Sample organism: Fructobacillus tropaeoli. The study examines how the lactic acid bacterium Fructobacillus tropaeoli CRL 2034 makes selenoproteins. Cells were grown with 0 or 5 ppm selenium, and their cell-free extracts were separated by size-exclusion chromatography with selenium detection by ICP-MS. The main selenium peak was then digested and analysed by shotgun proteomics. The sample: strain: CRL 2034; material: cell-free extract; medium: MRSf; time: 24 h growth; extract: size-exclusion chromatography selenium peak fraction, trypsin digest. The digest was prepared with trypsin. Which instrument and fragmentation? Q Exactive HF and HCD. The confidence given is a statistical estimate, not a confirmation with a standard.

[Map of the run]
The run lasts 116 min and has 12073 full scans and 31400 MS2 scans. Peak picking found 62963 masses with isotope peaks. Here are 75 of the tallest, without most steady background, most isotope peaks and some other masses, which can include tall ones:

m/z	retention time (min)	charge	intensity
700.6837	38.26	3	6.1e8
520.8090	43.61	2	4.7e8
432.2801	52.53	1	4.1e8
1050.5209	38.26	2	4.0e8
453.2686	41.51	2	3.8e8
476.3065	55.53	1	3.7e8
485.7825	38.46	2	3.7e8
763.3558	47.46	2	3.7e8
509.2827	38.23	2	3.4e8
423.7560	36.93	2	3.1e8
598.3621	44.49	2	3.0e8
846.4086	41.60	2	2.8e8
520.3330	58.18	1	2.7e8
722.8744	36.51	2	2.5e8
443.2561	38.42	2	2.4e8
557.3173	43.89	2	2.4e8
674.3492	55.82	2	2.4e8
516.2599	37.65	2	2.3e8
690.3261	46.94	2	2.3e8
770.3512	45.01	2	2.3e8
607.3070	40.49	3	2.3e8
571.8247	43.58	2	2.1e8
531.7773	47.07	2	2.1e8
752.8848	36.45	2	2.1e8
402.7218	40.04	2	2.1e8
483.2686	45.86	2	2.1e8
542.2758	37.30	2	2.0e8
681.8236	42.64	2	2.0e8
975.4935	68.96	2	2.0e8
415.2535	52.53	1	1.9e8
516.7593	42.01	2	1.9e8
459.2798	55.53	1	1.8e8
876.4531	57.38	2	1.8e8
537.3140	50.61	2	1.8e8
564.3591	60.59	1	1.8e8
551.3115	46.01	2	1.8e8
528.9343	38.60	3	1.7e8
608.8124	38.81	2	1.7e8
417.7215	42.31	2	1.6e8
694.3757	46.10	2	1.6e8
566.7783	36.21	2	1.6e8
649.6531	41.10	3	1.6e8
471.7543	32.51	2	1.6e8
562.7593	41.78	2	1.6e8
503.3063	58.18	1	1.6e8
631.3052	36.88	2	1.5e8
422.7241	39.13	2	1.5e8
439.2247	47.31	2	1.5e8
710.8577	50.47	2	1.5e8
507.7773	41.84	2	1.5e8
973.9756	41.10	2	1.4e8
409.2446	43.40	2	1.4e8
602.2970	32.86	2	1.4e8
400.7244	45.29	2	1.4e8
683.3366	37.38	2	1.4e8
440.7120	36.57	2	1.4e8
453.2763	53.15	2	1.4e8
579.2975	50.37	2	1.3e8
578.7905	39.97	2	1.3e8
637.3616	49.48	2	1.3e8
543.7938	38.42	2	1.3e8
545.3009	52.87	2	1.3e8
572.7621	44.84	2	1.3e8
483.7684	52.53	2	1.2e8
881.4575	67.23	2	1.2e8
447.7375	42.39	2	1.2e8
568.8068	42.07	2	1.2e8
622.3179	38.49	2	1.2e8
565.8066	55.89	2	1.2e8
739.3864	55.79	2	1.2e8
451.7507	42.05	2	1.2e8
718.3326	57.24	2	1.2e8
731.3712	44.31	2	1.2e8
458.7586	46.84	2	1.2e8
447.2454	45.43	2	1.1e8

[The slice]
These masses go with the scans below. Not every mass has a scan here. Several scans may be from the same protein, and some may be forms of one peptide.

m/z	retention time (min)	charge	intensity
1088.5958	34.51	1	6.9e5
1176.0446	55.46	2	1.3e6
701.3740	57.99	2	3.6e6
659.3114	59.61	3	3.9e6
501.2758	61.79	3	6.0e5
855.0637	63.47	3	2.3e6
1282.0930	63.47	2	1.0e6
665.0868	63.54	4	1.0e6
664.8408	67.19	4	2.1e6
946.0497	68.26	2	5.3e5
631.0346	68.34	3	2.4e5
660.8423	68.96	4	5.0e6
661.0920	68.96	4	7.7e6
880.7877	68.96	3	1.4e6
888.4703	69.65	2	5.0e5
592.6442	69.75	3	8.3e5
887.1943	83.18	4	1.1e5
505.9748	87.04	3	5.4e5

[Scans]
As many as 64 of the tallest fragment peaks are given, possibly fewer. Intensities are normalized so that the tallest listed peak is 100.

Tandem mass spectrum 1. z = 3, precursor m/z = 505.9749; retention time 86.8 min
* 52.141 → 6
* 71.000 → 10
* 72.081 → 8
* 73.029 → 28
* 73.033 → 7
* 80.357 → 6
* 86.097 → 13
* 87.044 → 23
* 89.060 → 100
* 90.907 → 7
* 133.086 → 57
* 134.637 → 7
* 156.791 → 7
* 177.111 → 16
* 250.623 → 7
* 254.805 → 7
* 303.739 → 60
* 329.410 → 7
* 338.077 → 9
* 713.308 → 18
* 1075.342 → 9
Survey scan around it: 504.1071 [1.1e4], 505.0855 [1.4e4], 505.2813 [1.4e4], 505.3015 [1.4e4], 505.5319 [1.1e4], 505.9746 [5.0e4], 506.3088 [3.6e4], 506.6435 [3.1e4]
Fragment assignments: none
Candidates, best first: unassigned

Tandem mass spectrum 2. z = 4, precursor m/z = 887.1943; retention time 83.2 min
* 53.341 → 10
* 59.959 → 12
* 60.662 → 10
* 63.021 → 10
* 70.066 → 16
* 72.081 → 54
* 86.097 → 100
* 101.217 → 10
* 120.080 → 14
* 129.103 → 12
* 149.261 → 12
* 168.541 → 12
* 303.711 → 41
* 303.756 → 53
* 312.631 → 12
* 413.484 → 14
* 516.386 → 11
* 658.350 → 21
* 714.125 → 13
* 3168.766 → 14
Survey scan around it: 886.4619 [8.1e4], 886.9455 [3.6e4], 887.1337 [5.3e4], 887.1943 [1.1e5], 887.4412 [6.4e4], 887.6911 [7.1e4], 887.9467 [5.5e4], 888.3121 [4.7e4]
Fragment assignments: none
Candidates, best first: none found

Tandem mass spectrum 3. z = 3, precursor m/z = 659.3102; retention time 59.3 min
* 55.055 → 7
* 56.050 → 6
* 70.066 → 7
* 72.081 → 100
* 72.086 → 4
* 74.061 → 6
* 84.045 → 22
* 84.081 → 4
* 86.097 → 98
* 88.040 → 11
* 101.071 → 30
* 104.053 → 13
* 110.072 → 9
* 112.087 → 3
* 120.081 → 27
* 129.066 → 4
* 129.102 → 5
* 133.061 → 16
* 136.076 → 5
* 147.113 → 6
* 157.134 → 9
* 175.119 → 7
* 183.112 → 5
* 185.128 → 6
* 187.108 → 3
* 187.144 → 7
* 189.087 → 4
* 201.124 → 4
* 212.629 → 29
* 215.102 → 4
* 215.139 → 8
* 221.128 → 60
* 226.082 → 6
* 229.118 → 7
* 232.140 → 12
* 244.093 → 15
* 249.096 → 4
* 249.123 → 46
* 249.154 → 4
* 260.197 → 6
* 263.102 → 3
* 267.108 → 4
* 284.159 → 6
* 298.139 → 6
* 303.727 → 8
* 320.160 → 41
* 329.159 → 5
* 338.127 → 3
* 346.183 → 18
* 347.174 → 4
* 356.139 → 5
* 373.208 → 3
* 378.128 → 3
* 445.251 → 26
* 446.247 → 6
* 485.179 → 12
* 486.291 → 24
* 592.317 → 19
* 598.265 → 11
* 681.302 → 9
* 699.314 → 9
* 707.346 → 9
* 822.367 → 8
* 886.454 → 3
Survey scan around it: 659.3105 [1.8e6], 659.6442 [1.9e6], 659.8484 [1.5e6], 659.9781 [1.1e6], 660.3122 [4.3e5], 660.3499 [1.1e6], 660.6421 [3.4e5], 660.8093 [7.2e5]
Fragment assignments:
y1	175.119
y2	232.140
y3	346.183
y4	445.251
y5	592.317
y6	707.346
y7	822.367
b3	356.139
b4	485.179
b5	598.265
b6	699.314
y3-NH3	329.159
b3-H2O	338.127
b6-H2O	681.302
internal VD-CO	187.108
internal LT-CO	187.144
internal LD-CO	201.124
internal VD	215.102
internal LT	215.139
internal LD	229.118
internal DQ	244.093
internal HE-H2O	249.096
internal DF	263.102
internal HE	267.108
internal DDF	378.128
imm. V	72.081
imm. T	74.061
imm. E-H2O	84.045
imm. L/I	86.097
imm. D	88.040
imm. Q	101.071
imm. M	104.053
imm. H	110.072
imm. R-NH3	112.087
imm. F	120.081
Candidates, best first: {"MSHELTLDQVDDFVNGR": "almost certain, 99%"}
Source protein: Threonine dehydrogenase or Mannitol dehydrogenase (Mdh) (FTRO_0013510, A0A3F3GZ18)

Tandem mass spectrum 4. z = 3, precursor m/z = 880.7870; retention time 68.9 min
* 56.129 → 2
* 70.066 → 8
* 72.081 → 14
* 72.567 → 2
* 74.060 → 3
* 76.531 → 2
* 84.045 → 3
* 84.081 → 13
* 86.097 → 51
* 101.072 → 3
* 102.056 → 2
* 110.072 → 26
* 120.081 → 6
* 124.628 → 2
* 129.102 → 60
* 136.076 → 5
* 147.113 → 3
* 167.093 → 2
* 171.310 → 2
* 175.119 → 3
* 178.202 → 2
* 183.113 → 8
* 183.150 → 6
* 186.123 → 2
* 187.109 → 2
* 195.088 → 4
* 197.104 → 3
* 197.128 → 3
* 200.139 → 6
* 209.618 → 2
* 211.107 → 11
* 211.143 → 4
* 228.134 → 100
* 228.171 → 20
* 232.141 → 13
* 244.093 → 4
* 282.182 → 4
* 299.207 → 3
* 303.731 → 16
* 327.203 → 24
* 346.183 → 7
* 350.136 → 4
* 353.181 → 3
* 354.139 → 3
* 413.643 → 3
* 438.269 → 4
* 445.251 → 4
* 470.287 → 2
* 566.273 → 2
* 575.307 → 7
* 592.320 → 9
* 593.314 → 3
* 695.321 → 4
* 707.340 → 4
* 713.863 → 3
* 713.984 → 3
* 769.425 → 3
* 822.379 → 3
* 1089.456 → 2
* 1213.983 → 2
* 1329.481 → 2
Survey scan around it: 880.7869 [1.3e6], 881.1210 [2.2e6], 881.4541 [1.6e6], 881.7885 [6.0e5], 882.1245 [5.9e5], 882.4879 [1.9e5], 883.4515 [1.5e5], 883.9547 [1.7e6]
Compared with scan 3, this peptide measures about 664.43 Da heavier. Shared peaks include that scan's y1, y2, y3, y4, y5 and y7.
Fragment assignments:
y1	175.119
y2	232.141
y3	346.183
y4	445.251
y5	592.320
y7	822.379
b2	228.134
b3	327.203
b10 2+	575.307
b2-NH3	211.107
b4-NH3	438.269
a2	200.139
a3	299.207
internal PL-CO	183.150
internal PL	211.143
internal VK	228.171
internal DQ	244.093
internal SHE	354.139
internal PLMSH	566.273
internal PLMSHE	695.321
imm. P	70.066
imm. V	72.081
imm. T	74.060
imm. E-H2O	84.045
imm. K-NH3	84.081
imm. L/I	86.097
imm. Q	101.072
imm. E	102.056
imm. H	110.072
imm. F	120.081
Candidates, best first: {"LNVKPLMSHELTLDQVDDFVNGR": "highly likely, 90%"}
Source protein: Threonine dehydrogenase or Mannitol dehydrogenase (Mdh) (FTRO_0013510, A0A3F3GZ18)

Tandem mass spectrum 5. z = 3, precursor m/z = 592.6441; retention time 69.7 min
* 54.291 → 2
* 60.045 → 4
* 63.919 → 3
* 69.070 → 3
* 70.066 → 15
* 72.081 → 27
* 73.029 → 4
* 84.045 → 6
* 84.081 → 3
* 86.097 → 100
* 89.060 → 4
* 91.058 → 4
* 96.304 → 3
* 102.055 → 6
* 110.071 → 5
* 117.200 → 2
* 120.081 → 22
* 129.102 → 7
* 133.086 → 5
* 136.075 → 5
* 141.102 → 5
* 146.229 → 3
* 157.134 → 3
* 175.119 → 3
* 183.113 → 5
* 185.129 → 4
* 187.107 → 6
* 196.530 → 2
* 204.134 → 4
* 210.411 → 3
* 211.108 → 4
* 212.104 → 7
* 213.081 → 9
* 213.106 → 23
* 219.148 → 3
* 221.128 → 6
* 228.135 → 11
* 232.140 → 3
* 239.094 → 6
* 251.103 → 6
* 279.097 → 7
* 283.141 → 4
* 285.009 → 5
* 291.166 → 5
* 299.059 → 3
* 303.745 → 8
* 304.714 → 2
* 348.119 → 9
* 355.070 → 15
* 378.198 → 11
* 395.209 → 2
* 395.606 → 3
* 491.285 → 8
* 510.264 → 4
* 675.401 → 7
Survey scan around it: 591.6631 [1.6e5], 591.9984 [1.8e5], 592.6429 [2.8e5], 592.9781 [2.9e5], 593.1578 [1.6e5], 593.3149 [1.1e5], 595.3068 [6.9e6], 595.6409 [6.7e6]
Fragment assignments:
y2	204.134
y3	291.166
y4	378.198
y5	491.285
y7	675.401
b2	228.135
b5	510.264
y1-H2O	129.102
y2-NH3	187.107
b2-NH3	211.108
internal LA-CO	157.134
internal LA	185.129
internal NP	212.104
internal PNA	283.141
imm. S	60.045
imm. P	70.066
imm. E-H2O	84.045
imm. K-NH3	84.081
imm. L/I	86.097
imm. E	102.055
imm. F	120.081
Candidates, best first: {"INPNAFEDSLALLSSGK": "highly likely, 90%"}
Source protein: Threonine dehydrogenase or Mannitol dehydrogenase (Mdh) (FTRO_0013510, A0A3F3GZ18)

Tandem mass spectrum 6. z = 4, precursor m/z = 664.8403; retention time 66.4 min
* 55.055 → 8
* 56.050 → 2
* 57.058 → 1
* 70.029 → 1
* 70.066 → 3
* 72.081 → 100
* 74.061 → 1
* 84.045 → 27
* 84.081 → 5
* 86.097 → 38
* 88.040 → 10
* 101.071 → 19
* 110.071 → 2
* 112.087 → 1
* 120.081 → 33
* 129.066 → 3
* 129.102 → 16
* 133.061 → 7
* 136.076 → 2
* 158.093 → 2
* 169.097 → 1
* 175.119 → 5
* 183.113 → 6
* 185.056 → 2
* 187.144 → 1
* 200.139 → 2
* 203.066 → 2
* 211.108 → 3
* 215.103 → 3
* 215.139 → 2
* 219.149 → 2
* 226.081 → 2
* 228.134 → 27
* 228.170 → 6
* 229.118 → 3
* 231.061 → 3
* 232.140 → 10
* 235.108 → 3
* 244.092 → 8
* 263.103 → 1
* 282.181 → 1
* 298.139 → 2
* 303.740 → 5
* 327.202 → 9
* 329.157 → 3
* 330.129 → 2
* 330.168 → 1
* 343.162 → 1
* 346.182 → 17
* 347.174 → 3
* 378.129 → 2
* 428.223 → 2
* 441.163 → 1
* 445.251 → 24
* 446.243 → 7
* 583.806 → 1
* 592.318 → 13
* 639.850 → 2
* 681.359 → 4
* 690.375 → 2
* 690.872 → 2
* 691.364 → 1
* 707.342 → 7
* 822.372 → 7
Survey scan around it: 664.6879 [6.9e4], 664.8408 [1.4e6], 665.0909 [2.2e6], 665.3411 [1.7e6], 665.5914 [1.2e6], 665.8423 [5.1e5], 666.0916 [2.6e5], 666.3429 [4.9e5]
Compared with scan 4, the neutral mass is about 15.99 Da heavier. Shared peaks include that scan's b2, b3, y1, y2, y3, y4, y5 and y7.
Fragment assignments:
y1	175.119
y2	232.140
y3	346.182
y4	445.251
y5	592.318
y6	707.342
y7	822.372
b2	228.134
b3	327.202
b11 2+	639.850
b12 2+	690.375
y1-NH3	158.093
y3-NH3	329.157
y4-NH3	428.223
b2-NH3	211.108
b4-H2O 2+	219.149
b12-H2O 2+	681.359
a2	200.139
internal LT-CO	187.144
internal DD-CO	203.066
internal VD	215.103
internal LT	215.139
internal VK	228.170
internal LD	229.118
internal DD	231.061
internal DF-CO	235.108
internal DQ	244.092
internal DF	263.103
internal VDD	330.129
internal TLD	330.168
internal DQV	343.162
internal DDF	378.129
imm. P	70.066
imm. V	72.081
imm. T	74.061
imm. E-H2O	84.045
imm. K-NH3	84.081
imm. L/I	86.097
imm. D	88.040
imm. Q	101.071
imm. H	110.071
imm. R-NH3	112.087
imm. F	120.081
b12 2+ 13C	690.872
Candidates, best first: {"LNVKPLM(+15.99)SHELTLDQVDDFVNGR": "almost certain, 99%"}
Source protein: Threonine dehydrogenase or Mannitol dehydrogenase (Mdh) (FTRO_0013510, A0A3F3GZ18)

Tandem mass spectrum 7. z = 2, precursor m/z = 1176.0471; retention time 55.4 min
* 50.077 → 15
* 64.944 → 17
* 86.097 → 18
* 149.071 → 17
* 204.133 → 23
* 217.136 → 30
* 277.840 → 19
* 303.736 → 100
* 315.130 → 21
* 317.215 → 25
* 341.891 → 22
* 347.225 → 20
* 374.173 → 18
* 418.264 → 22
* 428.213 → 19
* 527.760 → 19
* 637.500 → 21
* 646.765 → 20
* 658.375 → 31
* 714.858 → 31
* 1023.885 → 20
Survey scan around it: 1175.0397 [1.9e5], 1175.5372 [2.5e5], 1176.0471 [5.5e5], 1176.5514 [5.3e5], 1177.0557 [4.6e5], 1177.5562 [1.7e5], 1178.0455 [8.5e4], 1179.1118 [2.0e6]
Fragment assignments:
y2	204.133
y3	317.215
y4	418.264
b3	374.173
a2	217.136
internal ENA	315.130
internal IENA	428.213
imm. L/I	86.097
Candidates, best first: {"MIENAEIISADNSDSDEVTLGK": "about even, 60%", "another sequence or form": "about even, 40%"}
Source protein: Transcription elongation factor GreA (greA, A0A3F3H8M5), if the peptide is right

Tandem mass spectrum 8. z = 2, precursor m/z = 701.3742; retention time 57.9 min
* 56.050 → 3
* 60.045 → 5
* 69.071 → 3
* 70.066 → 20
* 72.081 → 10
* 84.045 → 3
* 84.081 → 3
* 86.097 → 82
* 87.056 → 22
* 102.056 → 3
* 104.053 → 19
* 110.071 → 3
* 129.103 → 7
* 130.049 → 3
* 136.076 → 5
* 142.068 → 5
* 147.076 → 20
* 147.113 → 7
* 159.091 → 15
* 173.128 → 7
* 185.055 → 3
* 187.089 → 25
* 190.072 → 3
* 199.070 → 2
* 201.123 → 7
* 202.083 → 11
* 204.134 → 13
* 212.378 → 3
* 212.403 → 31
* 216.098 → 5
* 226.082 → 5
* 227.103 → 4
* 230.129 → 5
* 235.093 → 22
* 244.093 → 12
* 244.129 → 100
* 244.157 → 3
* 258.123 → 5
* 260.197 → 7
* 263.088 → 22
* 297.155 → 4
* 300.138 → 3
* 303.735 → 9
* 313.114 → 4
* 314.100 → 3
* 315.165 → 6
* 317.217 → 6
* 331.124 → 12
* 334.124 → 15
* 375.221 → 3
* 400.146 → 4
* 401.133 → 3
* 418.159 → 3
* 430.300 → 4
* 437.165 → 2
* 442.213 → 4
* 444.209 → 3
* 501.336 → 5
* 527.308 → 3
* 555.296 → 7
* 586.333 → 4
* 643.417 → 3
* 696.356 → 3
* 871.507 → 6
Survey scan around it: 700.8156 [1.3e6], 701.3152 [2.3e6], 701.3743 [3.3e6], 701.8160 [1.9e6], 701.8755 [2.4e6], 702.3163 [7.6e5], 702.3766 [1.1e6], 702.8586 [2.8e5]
Fragment assignments:
y1	147.113
y2	204.134
y3	317.217
y4	430.300
y5	501.336
y7	643.417
y9	871.507
b2	201.123
b3	315.165
b4	444.209
y1-H2O	129.103
b3-H2O	297.155
a2	173.128
internal PMA	300.138
internal SNE-H2O	313.114
internal SNE	331.124
internal SNES	418.159
internal PMAAA	442.213
internal PMAAAL	555.296
imm. S	60.045
imm. P	70.066
imm. E-H2O	84.045
imm. K-NH3	84.081
imm. L/I	86.097
imm. N	87.056
imm. E	102.056
imm. M	104.053
Candidates, best first: {"ISNESPMAAALLGK": "almost certain, 99%"}
Source protein: Transcription elongation factor GreA (greA, A0A3F3H8M5)

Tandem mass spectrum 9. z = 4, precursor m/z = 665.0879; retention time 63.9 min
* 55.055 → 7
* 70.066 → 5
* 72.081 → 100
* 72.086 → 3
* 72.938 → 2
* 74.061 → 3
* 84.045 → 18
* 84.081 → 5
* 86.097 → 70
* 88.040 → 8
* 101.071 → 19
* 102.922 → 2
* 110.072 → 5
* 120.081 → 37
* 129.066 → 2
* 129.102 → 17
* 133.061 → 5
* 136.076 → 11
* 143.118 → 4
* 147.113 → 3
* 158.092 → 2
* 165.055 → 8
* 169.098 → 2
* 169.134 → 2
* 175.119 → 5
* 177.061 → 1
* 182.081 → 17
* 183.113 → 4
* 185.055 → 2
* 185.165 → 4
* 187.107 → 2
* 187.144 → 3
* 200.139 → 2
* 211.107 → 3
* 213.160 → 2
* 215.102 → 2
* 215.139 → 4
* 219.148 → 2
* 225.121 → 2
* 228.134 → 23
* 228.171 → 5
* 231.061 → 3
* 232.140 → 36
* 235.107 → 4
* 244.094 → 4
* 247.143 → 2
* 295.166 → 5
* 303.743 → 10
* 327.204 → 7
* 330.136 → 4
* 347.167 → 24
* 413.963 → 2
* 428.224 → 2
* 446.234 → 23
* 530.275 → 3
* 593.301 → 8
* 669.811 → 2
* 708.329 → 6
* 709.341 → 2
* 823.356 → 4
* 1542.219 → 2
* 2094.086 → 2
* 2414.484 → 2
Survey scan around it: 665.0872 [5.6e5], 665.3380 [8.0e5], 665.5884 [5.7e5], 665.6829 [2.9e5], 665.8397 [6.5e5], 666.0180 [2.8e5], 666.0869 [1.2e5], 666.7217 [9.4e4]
Compared with scan 6, this peptide measures about 0.99 Da heavier. Recurring here: that scan's b2, b3, y1 and y2. Moved by the same mass: scan 6's y3 to 347.167, y4 to 446.234, y5 to 593.301, y6 to 708.329, y7 to 823.356.
Fragment assignments:
y1	175.119
y2	232.140
y3	347.167
y4	446.234
y5	593.301
y6	708.329
y7	823.356
b2	228.134
b3	327.204
y1-NH3	158.092
y3-NH3	330.136
y4-H2O	428.224
b2-NH3	211.107
b4-H2O 2+	219.148
a2	200.139
internal VD-CO	187.107
internal LT-CO	187.144
internal VD	215.102
internal LT	215.139
internal VK	228.171
internal DD	231.061
internal DQ	244.094
internal FV	247.143
imm. P	70.066
imm. V	72.081
imm. T	74.061
imm. E-H2O	84.045
imm. K-NH3	84.081
imm. L/I	86.097
imm. D	88.040
imm. Q	101.071
imm. H	110.072
imm. F	120.081
Candidates, best first: {"LNVKPLM(+15.99)SHELTLDQVDDFVN(+0.98)GR": "highly likely, 90%"}
Source protein: Threonine dehydrogenase or Mannitol dehydrogenase (Mdh) (FTRO_0013510, A0A3F3GZ18)

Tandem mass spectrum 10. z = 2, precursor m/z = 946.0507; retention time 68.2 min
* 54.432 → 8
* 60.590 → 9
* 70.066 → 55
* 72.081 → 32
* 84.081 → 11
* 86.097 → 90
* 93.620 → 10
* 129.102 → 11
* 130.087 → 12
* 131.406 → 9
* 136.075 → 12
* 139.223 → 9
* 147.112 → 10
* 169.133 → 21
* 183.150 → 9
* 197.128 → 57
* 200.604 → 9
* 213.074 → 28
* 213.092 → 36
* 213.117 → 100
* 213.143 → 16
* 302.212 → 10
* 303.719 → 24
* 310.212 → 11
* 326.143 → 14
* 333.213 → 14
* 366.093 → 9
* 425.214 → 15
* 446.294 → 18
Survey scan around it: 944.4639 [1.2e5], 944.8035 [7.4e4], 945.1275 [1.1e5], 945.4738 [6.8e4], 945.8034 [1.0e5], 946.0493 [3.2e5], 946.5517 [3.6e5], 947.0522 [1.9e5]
Fragment assignments:
y1	147.112
y3	333.213
y4	446.294
b2	197.128
b3	310.212
y1-H2O	129.102
y1-NH3	130.087
a2	169.133
internal PNN	326.143
internal PNNV	425.214
imm. P	70.066
imm. V	72.081
imm. K-NH3	84.081
imm. L/I	86.097
Candidates, best first: {"VPLPNNVEIQVEILSVK": "highly likely, 90%"}
Source protein: Transcription elongation factor GreA (greA, A0A3F3H8M5)

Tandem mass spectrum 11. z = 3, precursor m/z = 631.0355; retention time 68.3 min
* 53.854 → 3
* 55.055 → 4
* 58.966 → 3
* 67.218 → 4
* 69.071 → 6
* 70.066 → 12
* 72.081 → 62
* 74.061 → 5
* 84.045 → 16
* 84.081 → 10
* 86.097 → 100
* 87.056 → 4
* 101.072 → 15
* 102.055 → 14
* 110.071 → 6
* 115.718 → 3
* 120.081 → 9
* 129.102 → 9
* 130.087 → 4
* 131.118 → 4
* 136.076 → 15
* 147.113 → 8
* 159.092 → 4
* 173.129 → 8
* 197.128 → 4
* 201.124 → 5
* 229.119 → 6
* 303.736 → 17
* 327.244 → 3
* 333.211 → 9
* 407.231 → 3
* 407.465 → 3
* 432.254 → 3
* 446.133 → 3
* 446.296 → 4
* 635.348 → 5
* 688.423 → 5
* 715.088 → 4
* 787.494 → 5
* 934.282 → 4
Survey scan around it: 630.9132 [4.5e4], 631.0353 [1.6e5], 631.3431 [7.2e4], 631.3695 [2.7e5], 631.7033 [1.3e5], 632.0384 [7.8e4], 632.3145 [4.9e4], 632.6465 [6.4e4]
The same neutral mass as scan 10, in a different charge state and at about the same time. Recurring here: scan 10's b2, y1, y3 and y4.
Fragment assignments:
y1	147.113
y1 2+	74.061
y3	333.211
y4	446.296
y6	688.423
y7	787.494
b2	197.128
b6	635.348
y1-H2O	129.102
y1-NH3	130.087
internal LS-CO	173.129
internal LS	201.124
internal VE	229.119
imm. P	70.066
imm. V	72.081
imm. E-H2O	84.045
imm. K-NH3	84.081
imm. L/I	86.097
imm. N	87.056
imm. Q	101.072
imm. E	102.055
Candidates, best first: {"VPLPNNVEIQVEILSVK": "highly likely, 90%"}
Source protein: Transcription elongation factor GreA (greA, A0A3F3H8M5)

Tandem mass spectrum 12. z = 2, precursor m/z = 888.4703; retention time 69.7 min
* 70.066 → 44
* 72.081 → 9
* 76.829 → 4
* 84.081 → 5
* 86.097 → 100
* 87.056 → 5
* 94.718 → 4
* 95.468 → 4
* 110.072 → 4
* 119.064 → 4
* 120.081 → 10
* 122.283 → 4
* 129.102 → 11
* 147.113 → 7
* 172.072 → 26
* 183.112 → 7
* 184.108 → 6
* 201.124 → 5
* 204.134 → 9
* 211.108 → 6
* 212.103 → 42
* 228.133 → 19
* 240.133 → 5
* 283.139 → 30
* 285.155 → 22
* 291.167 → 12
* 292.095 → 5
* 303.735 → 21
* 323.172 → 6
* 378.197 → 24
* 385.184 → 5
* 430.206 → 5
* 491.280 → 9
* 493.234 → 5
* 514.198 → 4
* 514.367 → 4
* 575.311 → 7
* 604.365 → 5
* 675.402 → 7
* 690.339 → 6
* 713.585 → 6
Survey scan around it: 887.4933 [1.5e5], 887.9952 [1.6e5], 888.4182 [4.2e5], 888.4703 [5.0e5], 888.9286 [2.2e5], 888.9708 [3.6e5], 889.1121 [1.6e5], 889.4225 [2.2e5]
Same neutral mass as scan 5, in a different charge state and at about the same time. The peaks in common include that scan's b2, y2, y3, y4, y5 and y7.
Fragment assignments:
y1	147.113
y2	204.134
y3	291.167
y4	378.197
y5	491.280
y6	604.365
y7	675.402
b2	228.133
y1-H2O	129.102
b2-NH3	211.108
b5-NH3	493.234
internal SL-H2O	183.112
internal NP-CO	184.108
internal SL	201.124
internal NP	212.103
internal PNA	283.139
internal PNAF	430.206
imm. P	70.066
imm. K-NH3	84.081
imm. L/I	86.097
imm. N	87.056
imm. F	120.081
Candidates, best first: {"INPNAFEDSLALLSSGK": "highly likely, 90%"}
Source protein: Threonine dehydrogenase or Mannitol dehydrogenase (Mdh) (FTRO_0013510, A0A3F3GZ18)

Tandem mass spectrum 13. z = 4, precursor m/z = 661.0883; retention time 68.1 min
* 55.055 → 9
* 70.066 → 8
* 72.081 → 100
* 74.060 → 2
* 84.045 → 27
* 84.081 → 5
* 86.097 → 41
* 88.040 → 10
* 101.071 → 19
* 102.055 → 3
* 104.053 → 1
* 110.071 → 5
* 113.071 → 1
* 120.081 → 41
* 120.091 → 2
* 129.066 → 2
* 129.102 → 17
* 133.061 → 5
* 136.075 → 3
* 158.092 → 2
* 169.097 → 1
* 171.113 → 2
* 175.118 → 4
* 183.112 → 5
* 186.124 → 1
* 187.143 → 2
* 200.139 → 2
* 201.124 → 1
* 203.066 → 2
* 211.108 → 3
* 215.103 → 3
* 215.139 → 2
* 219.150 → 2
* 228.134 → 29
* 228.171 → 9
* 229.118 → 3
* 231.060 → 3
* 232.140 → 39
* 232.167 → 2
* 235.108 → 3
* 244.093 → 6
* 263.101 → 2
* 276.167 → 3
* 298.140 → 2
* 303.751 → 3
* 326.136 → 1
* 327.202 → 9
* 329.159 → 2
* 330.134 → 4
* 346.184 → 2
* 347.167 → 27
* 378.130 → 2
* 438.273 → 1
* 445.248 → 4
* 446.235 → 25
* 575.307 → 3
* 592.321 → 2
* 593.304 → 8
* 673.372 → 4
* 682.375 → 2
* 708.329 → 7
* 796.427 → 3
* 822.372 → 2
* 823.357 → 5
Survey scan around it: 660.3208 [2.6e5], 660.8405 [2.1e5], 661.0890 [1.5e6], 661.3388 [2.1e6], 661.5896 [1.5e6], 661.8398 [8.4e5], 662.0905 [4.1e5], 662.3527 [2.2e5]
Compared with scan 4, this peptide measures about 0.98 Da heavier. The peaks in common include that scan's b2, b3, b10 2+, y1 and y2. Shifted by that mass: scan 4's y3 to 347.167, y4 to 446.235, y5 to 593.304, y7 to 823.357.
Fragment assignments:
y1	175.118
y2	232.140
y3	347.167
y4	446.235
y5	593.304
y6	708.329
y7	823.357
b2	228.134
b3	327.202
b10 2+	575.307
b12 2+	682.375
b14 2+	796.427
y1-NH3	158.092
y3-H2O	329.159
b2-NH3	211.108
b4-NH3	438.273
b4-H2O 2+	219.150
b12-H2O 2+	673.372
a2	200.139
internal LT-CO	187.143
internal LD-CO	201.124
internal DD-CO	203.066
internal VD	215.103
internal LT	215.139
internal VK	228.171
internal LD	229.118
internal DD	231.060
internal DF-CO	235.108
internal DQ	244.093
internal DF	263.101
internal DDF	378.130
imm. P	70.066
imm. V	72.081
imm. T	74.060
imm. E-H2O	84.045
imm. K-NH3	84.081
imm. L/I	86.097
imm. D	88.040
imm. Q	101.071
imm. E	102.055
imm. M	104.053
imm. H	110.071
imm. F	120.081
Candidates, best first: {"LNVKPLMSHELTLDQVDDFVN(+0.98)GR": "almost certain, 99%"}
Source protein: Threonine dehydrogenase or Mannitol dehydrogenase (Mdh) (FTRO_0013510, A0A3F3GZ18)

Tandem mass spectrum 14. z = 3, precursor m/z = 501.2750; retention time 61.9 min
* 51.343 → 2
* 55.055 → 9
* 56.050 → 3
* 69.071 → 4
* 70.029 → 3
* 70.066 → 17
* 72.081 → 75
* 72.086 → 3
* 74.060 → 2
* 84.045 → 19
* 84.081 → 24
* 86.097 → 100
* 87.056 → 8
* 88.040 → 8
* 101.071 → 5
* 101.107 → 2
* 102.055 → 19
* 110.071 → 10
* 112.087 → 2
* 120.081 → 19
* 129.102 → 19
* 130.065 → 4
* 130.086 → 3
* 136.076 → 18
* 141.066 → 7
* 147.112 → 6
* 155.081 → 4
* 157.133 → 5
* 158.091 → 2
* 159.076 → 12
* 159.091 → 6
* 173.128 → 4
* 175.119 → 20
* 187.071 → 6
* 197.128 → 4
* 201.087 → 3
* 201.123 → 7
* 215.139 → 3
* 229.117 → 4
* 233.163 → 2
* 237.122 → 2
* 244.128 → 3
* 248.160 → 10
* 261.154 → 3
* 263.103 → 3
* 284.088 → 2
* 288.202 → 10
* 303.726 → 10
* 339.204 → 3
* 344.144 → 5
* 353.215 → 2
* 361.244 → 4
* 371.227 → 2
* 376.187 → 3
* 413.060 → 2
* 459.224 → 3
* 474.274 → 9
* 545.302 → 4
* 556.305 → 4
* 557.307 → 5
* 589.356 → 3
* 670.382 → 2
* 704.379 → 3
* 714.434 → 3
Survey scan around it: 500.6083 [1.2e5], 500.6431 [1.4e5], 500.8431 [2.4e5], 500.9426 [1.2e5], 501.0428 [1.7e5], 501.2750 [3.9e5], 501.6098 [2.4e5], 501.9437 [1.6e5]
Fragment assignments:
y1	147.112
y1 2+	74.060
y2	248.160
y3	361.244
y5	589.356
y6	704.379
b2	244.128
b5	556.305
y1-H2O	129.102
y1-NH3	130.086
b3-H2O	339.204
a1	88.040
internal LDD	344.144
imm. E-H2O	84.045
imm. K-NH3	84.081
imm. L/I	86.097
imm. Q	101.071
imm. K	101.107
imm. E	102.055
Candidates, best first: {"DKLQAELDDLITK": "almost certain, 99%"}
Source protein: Transcription elongation factor GreA (greA, A0A3F3H8M5)

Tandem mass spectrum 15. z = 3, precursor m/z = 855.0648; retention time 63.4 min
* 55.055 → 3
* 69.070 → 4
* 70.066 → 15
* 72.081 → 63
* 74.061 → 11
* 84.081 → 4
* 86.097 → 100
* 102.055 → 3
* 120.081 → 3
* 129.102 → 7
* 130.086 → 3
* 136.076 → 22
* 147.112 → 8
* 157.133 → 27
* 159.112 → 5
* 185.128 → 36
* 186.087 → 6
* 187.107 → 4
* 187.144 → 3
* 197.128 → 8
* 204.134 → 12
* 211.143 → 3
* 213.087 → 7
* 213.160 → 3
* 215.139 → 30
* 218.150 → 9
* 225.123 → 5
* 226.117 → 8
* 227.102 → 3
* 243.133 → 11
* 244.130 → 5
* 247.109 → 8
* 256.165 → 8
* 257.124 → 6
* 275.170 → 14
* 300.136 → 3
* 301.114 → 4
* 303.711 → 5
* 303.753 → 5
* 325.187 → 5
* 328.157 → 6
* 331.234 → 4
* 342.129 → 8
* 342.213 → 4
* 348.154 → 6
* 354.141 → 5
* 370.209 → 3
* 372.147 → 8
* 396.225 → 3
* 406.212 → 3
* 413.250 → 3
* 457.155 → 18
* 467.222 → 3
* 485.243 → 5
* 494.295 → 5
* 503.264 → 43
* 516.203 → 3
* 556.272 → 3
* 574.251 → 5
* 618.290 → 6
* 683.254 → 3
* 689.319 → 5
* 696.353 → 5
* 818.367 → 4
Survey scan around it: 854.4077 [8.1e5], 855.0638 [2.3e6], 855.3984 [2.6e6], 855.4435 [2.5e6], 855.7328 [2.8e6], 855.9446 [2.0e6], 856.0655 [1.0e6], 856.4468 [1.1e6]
Fragment assignments:
y1	147.112
y1 2+	74.061
y2	204.134
y3	275.170
y4	406.212
y5	503.264
y6	618.290
y8	818.367
b2	243.133
y1-H2O	129.102
y1-NH3	130.086
y2-NH3	187.107
b2-H2O	225.123
a1	102.055
a2	215.139
internal LP	211.143
internal PD	213.087
internal IV	213.160
internal VGS-H2O	226.117
internal PE	227.102
internal VGS	244.130
internal PMA	300.136
internal PDE	342.129
internal PDED	457.155
internal PDEDPE	683.254
imm. P	70.066
imm. V	72.081
imm. K-NH3	84.081
imm. L/I	86.097
imm. Y	136.076
Candidates, best first: {"ELPDEDPETYTIVGSVEADPMAGK": "highly likely, 90%"}
Source protein: Transcription elongation factor GreA (greA, A0A3F3H8M5)

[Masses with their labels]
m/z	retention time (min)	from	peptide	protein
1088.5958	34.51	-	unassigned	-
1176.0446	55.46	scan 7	MIENAEIISADNSDSDEVTLGK (uncertain)	greA, if the peptide is right
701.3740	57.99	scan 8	ISNESPMAAALLGK	greA
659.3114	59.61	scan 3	MSHELTLDQVDDFVNGR	Threonine dehydrogenase or Mannitol dehydrogenase (Mdh) (A0A3F3GZ18)
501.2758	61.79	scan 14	DKLQAELDDLITK	greA
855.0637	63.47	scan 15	ELPDEDPETYTIVGSVEADPMAGK	greA
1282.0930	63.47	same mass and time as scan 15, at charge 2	ELPDEDPETYTIVGSVEADPMAGK	greA
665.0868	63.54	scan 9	LNVKPLM(+15.99)SHELTLDQVDDFVN(+0.98)GR	Threonine dehydrogenase or Mannitol dehydrogenase (Mdh) (A0A3F3GZ18)
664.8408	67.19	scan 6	LNVKPLM(+15.99)SHELTLDQVDDFVNGR	Threonine dehydrogenase or Mannitol dehydrogenase (Mdh) (A0A3F3GZ18)
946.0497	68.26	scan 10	VPLPNNVEIQVEILSVK	greA
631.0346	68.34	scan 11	VPLPNNVEIQVEILSVK	greA
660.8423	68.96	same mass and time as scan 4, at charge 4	LNVKPLMSHELTLDQVDDFVNGR	Threonine dehydrogenase or Mannitol dehydrogenase (Mdh) (A0A3F3GZ18)
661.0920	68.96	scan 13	LNVKPLMSHELTLDQVDDFVN(+0.98)GR	Threonine dehydrogenase or Mannitol dehydrogenase (Mdh) (A0A3F3GZ18)
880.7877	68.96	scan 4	LNVKPLMSHELTLDQVDDFVNGR	Threonine dehydrogenase or Mannitol dehydrogenase (Mdh) (A0A3F3GZ18)
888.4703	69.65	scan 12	INPNAFEDSLALLSSGK	Threonine dehydrogenase or Mannitol dehydrogenase (Mdh) (A0A3F3GZ18)
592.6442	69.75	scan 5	INPNAFEDSLALLSSGK	Threonine dehydrogenase or Mannitol dehydrogenase (Mdh) (A0A3F3GZ18)
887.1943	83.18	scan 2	unassigned	-
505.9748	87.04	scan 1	unassigned	-

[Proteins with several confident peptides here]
- Scans 3, 4, 5, 6, 9, 12 and 13: 3 peptides of Threonine dehydrogenase or Mannitol dehydrogenase (Mdh) (FTRO_0013510, A0A3F3GZ18). These scans cover residues 283-322 of its 338 residues.
- Scans 8, 10, 11, 14 and 15: 4 peptides of Transcription elongation factor GreA (greA, A0A3F3H8M5). These scans cover residues 15-27, 98-135 and 143-159 of its 163 residues. Scan 7 may belong here too.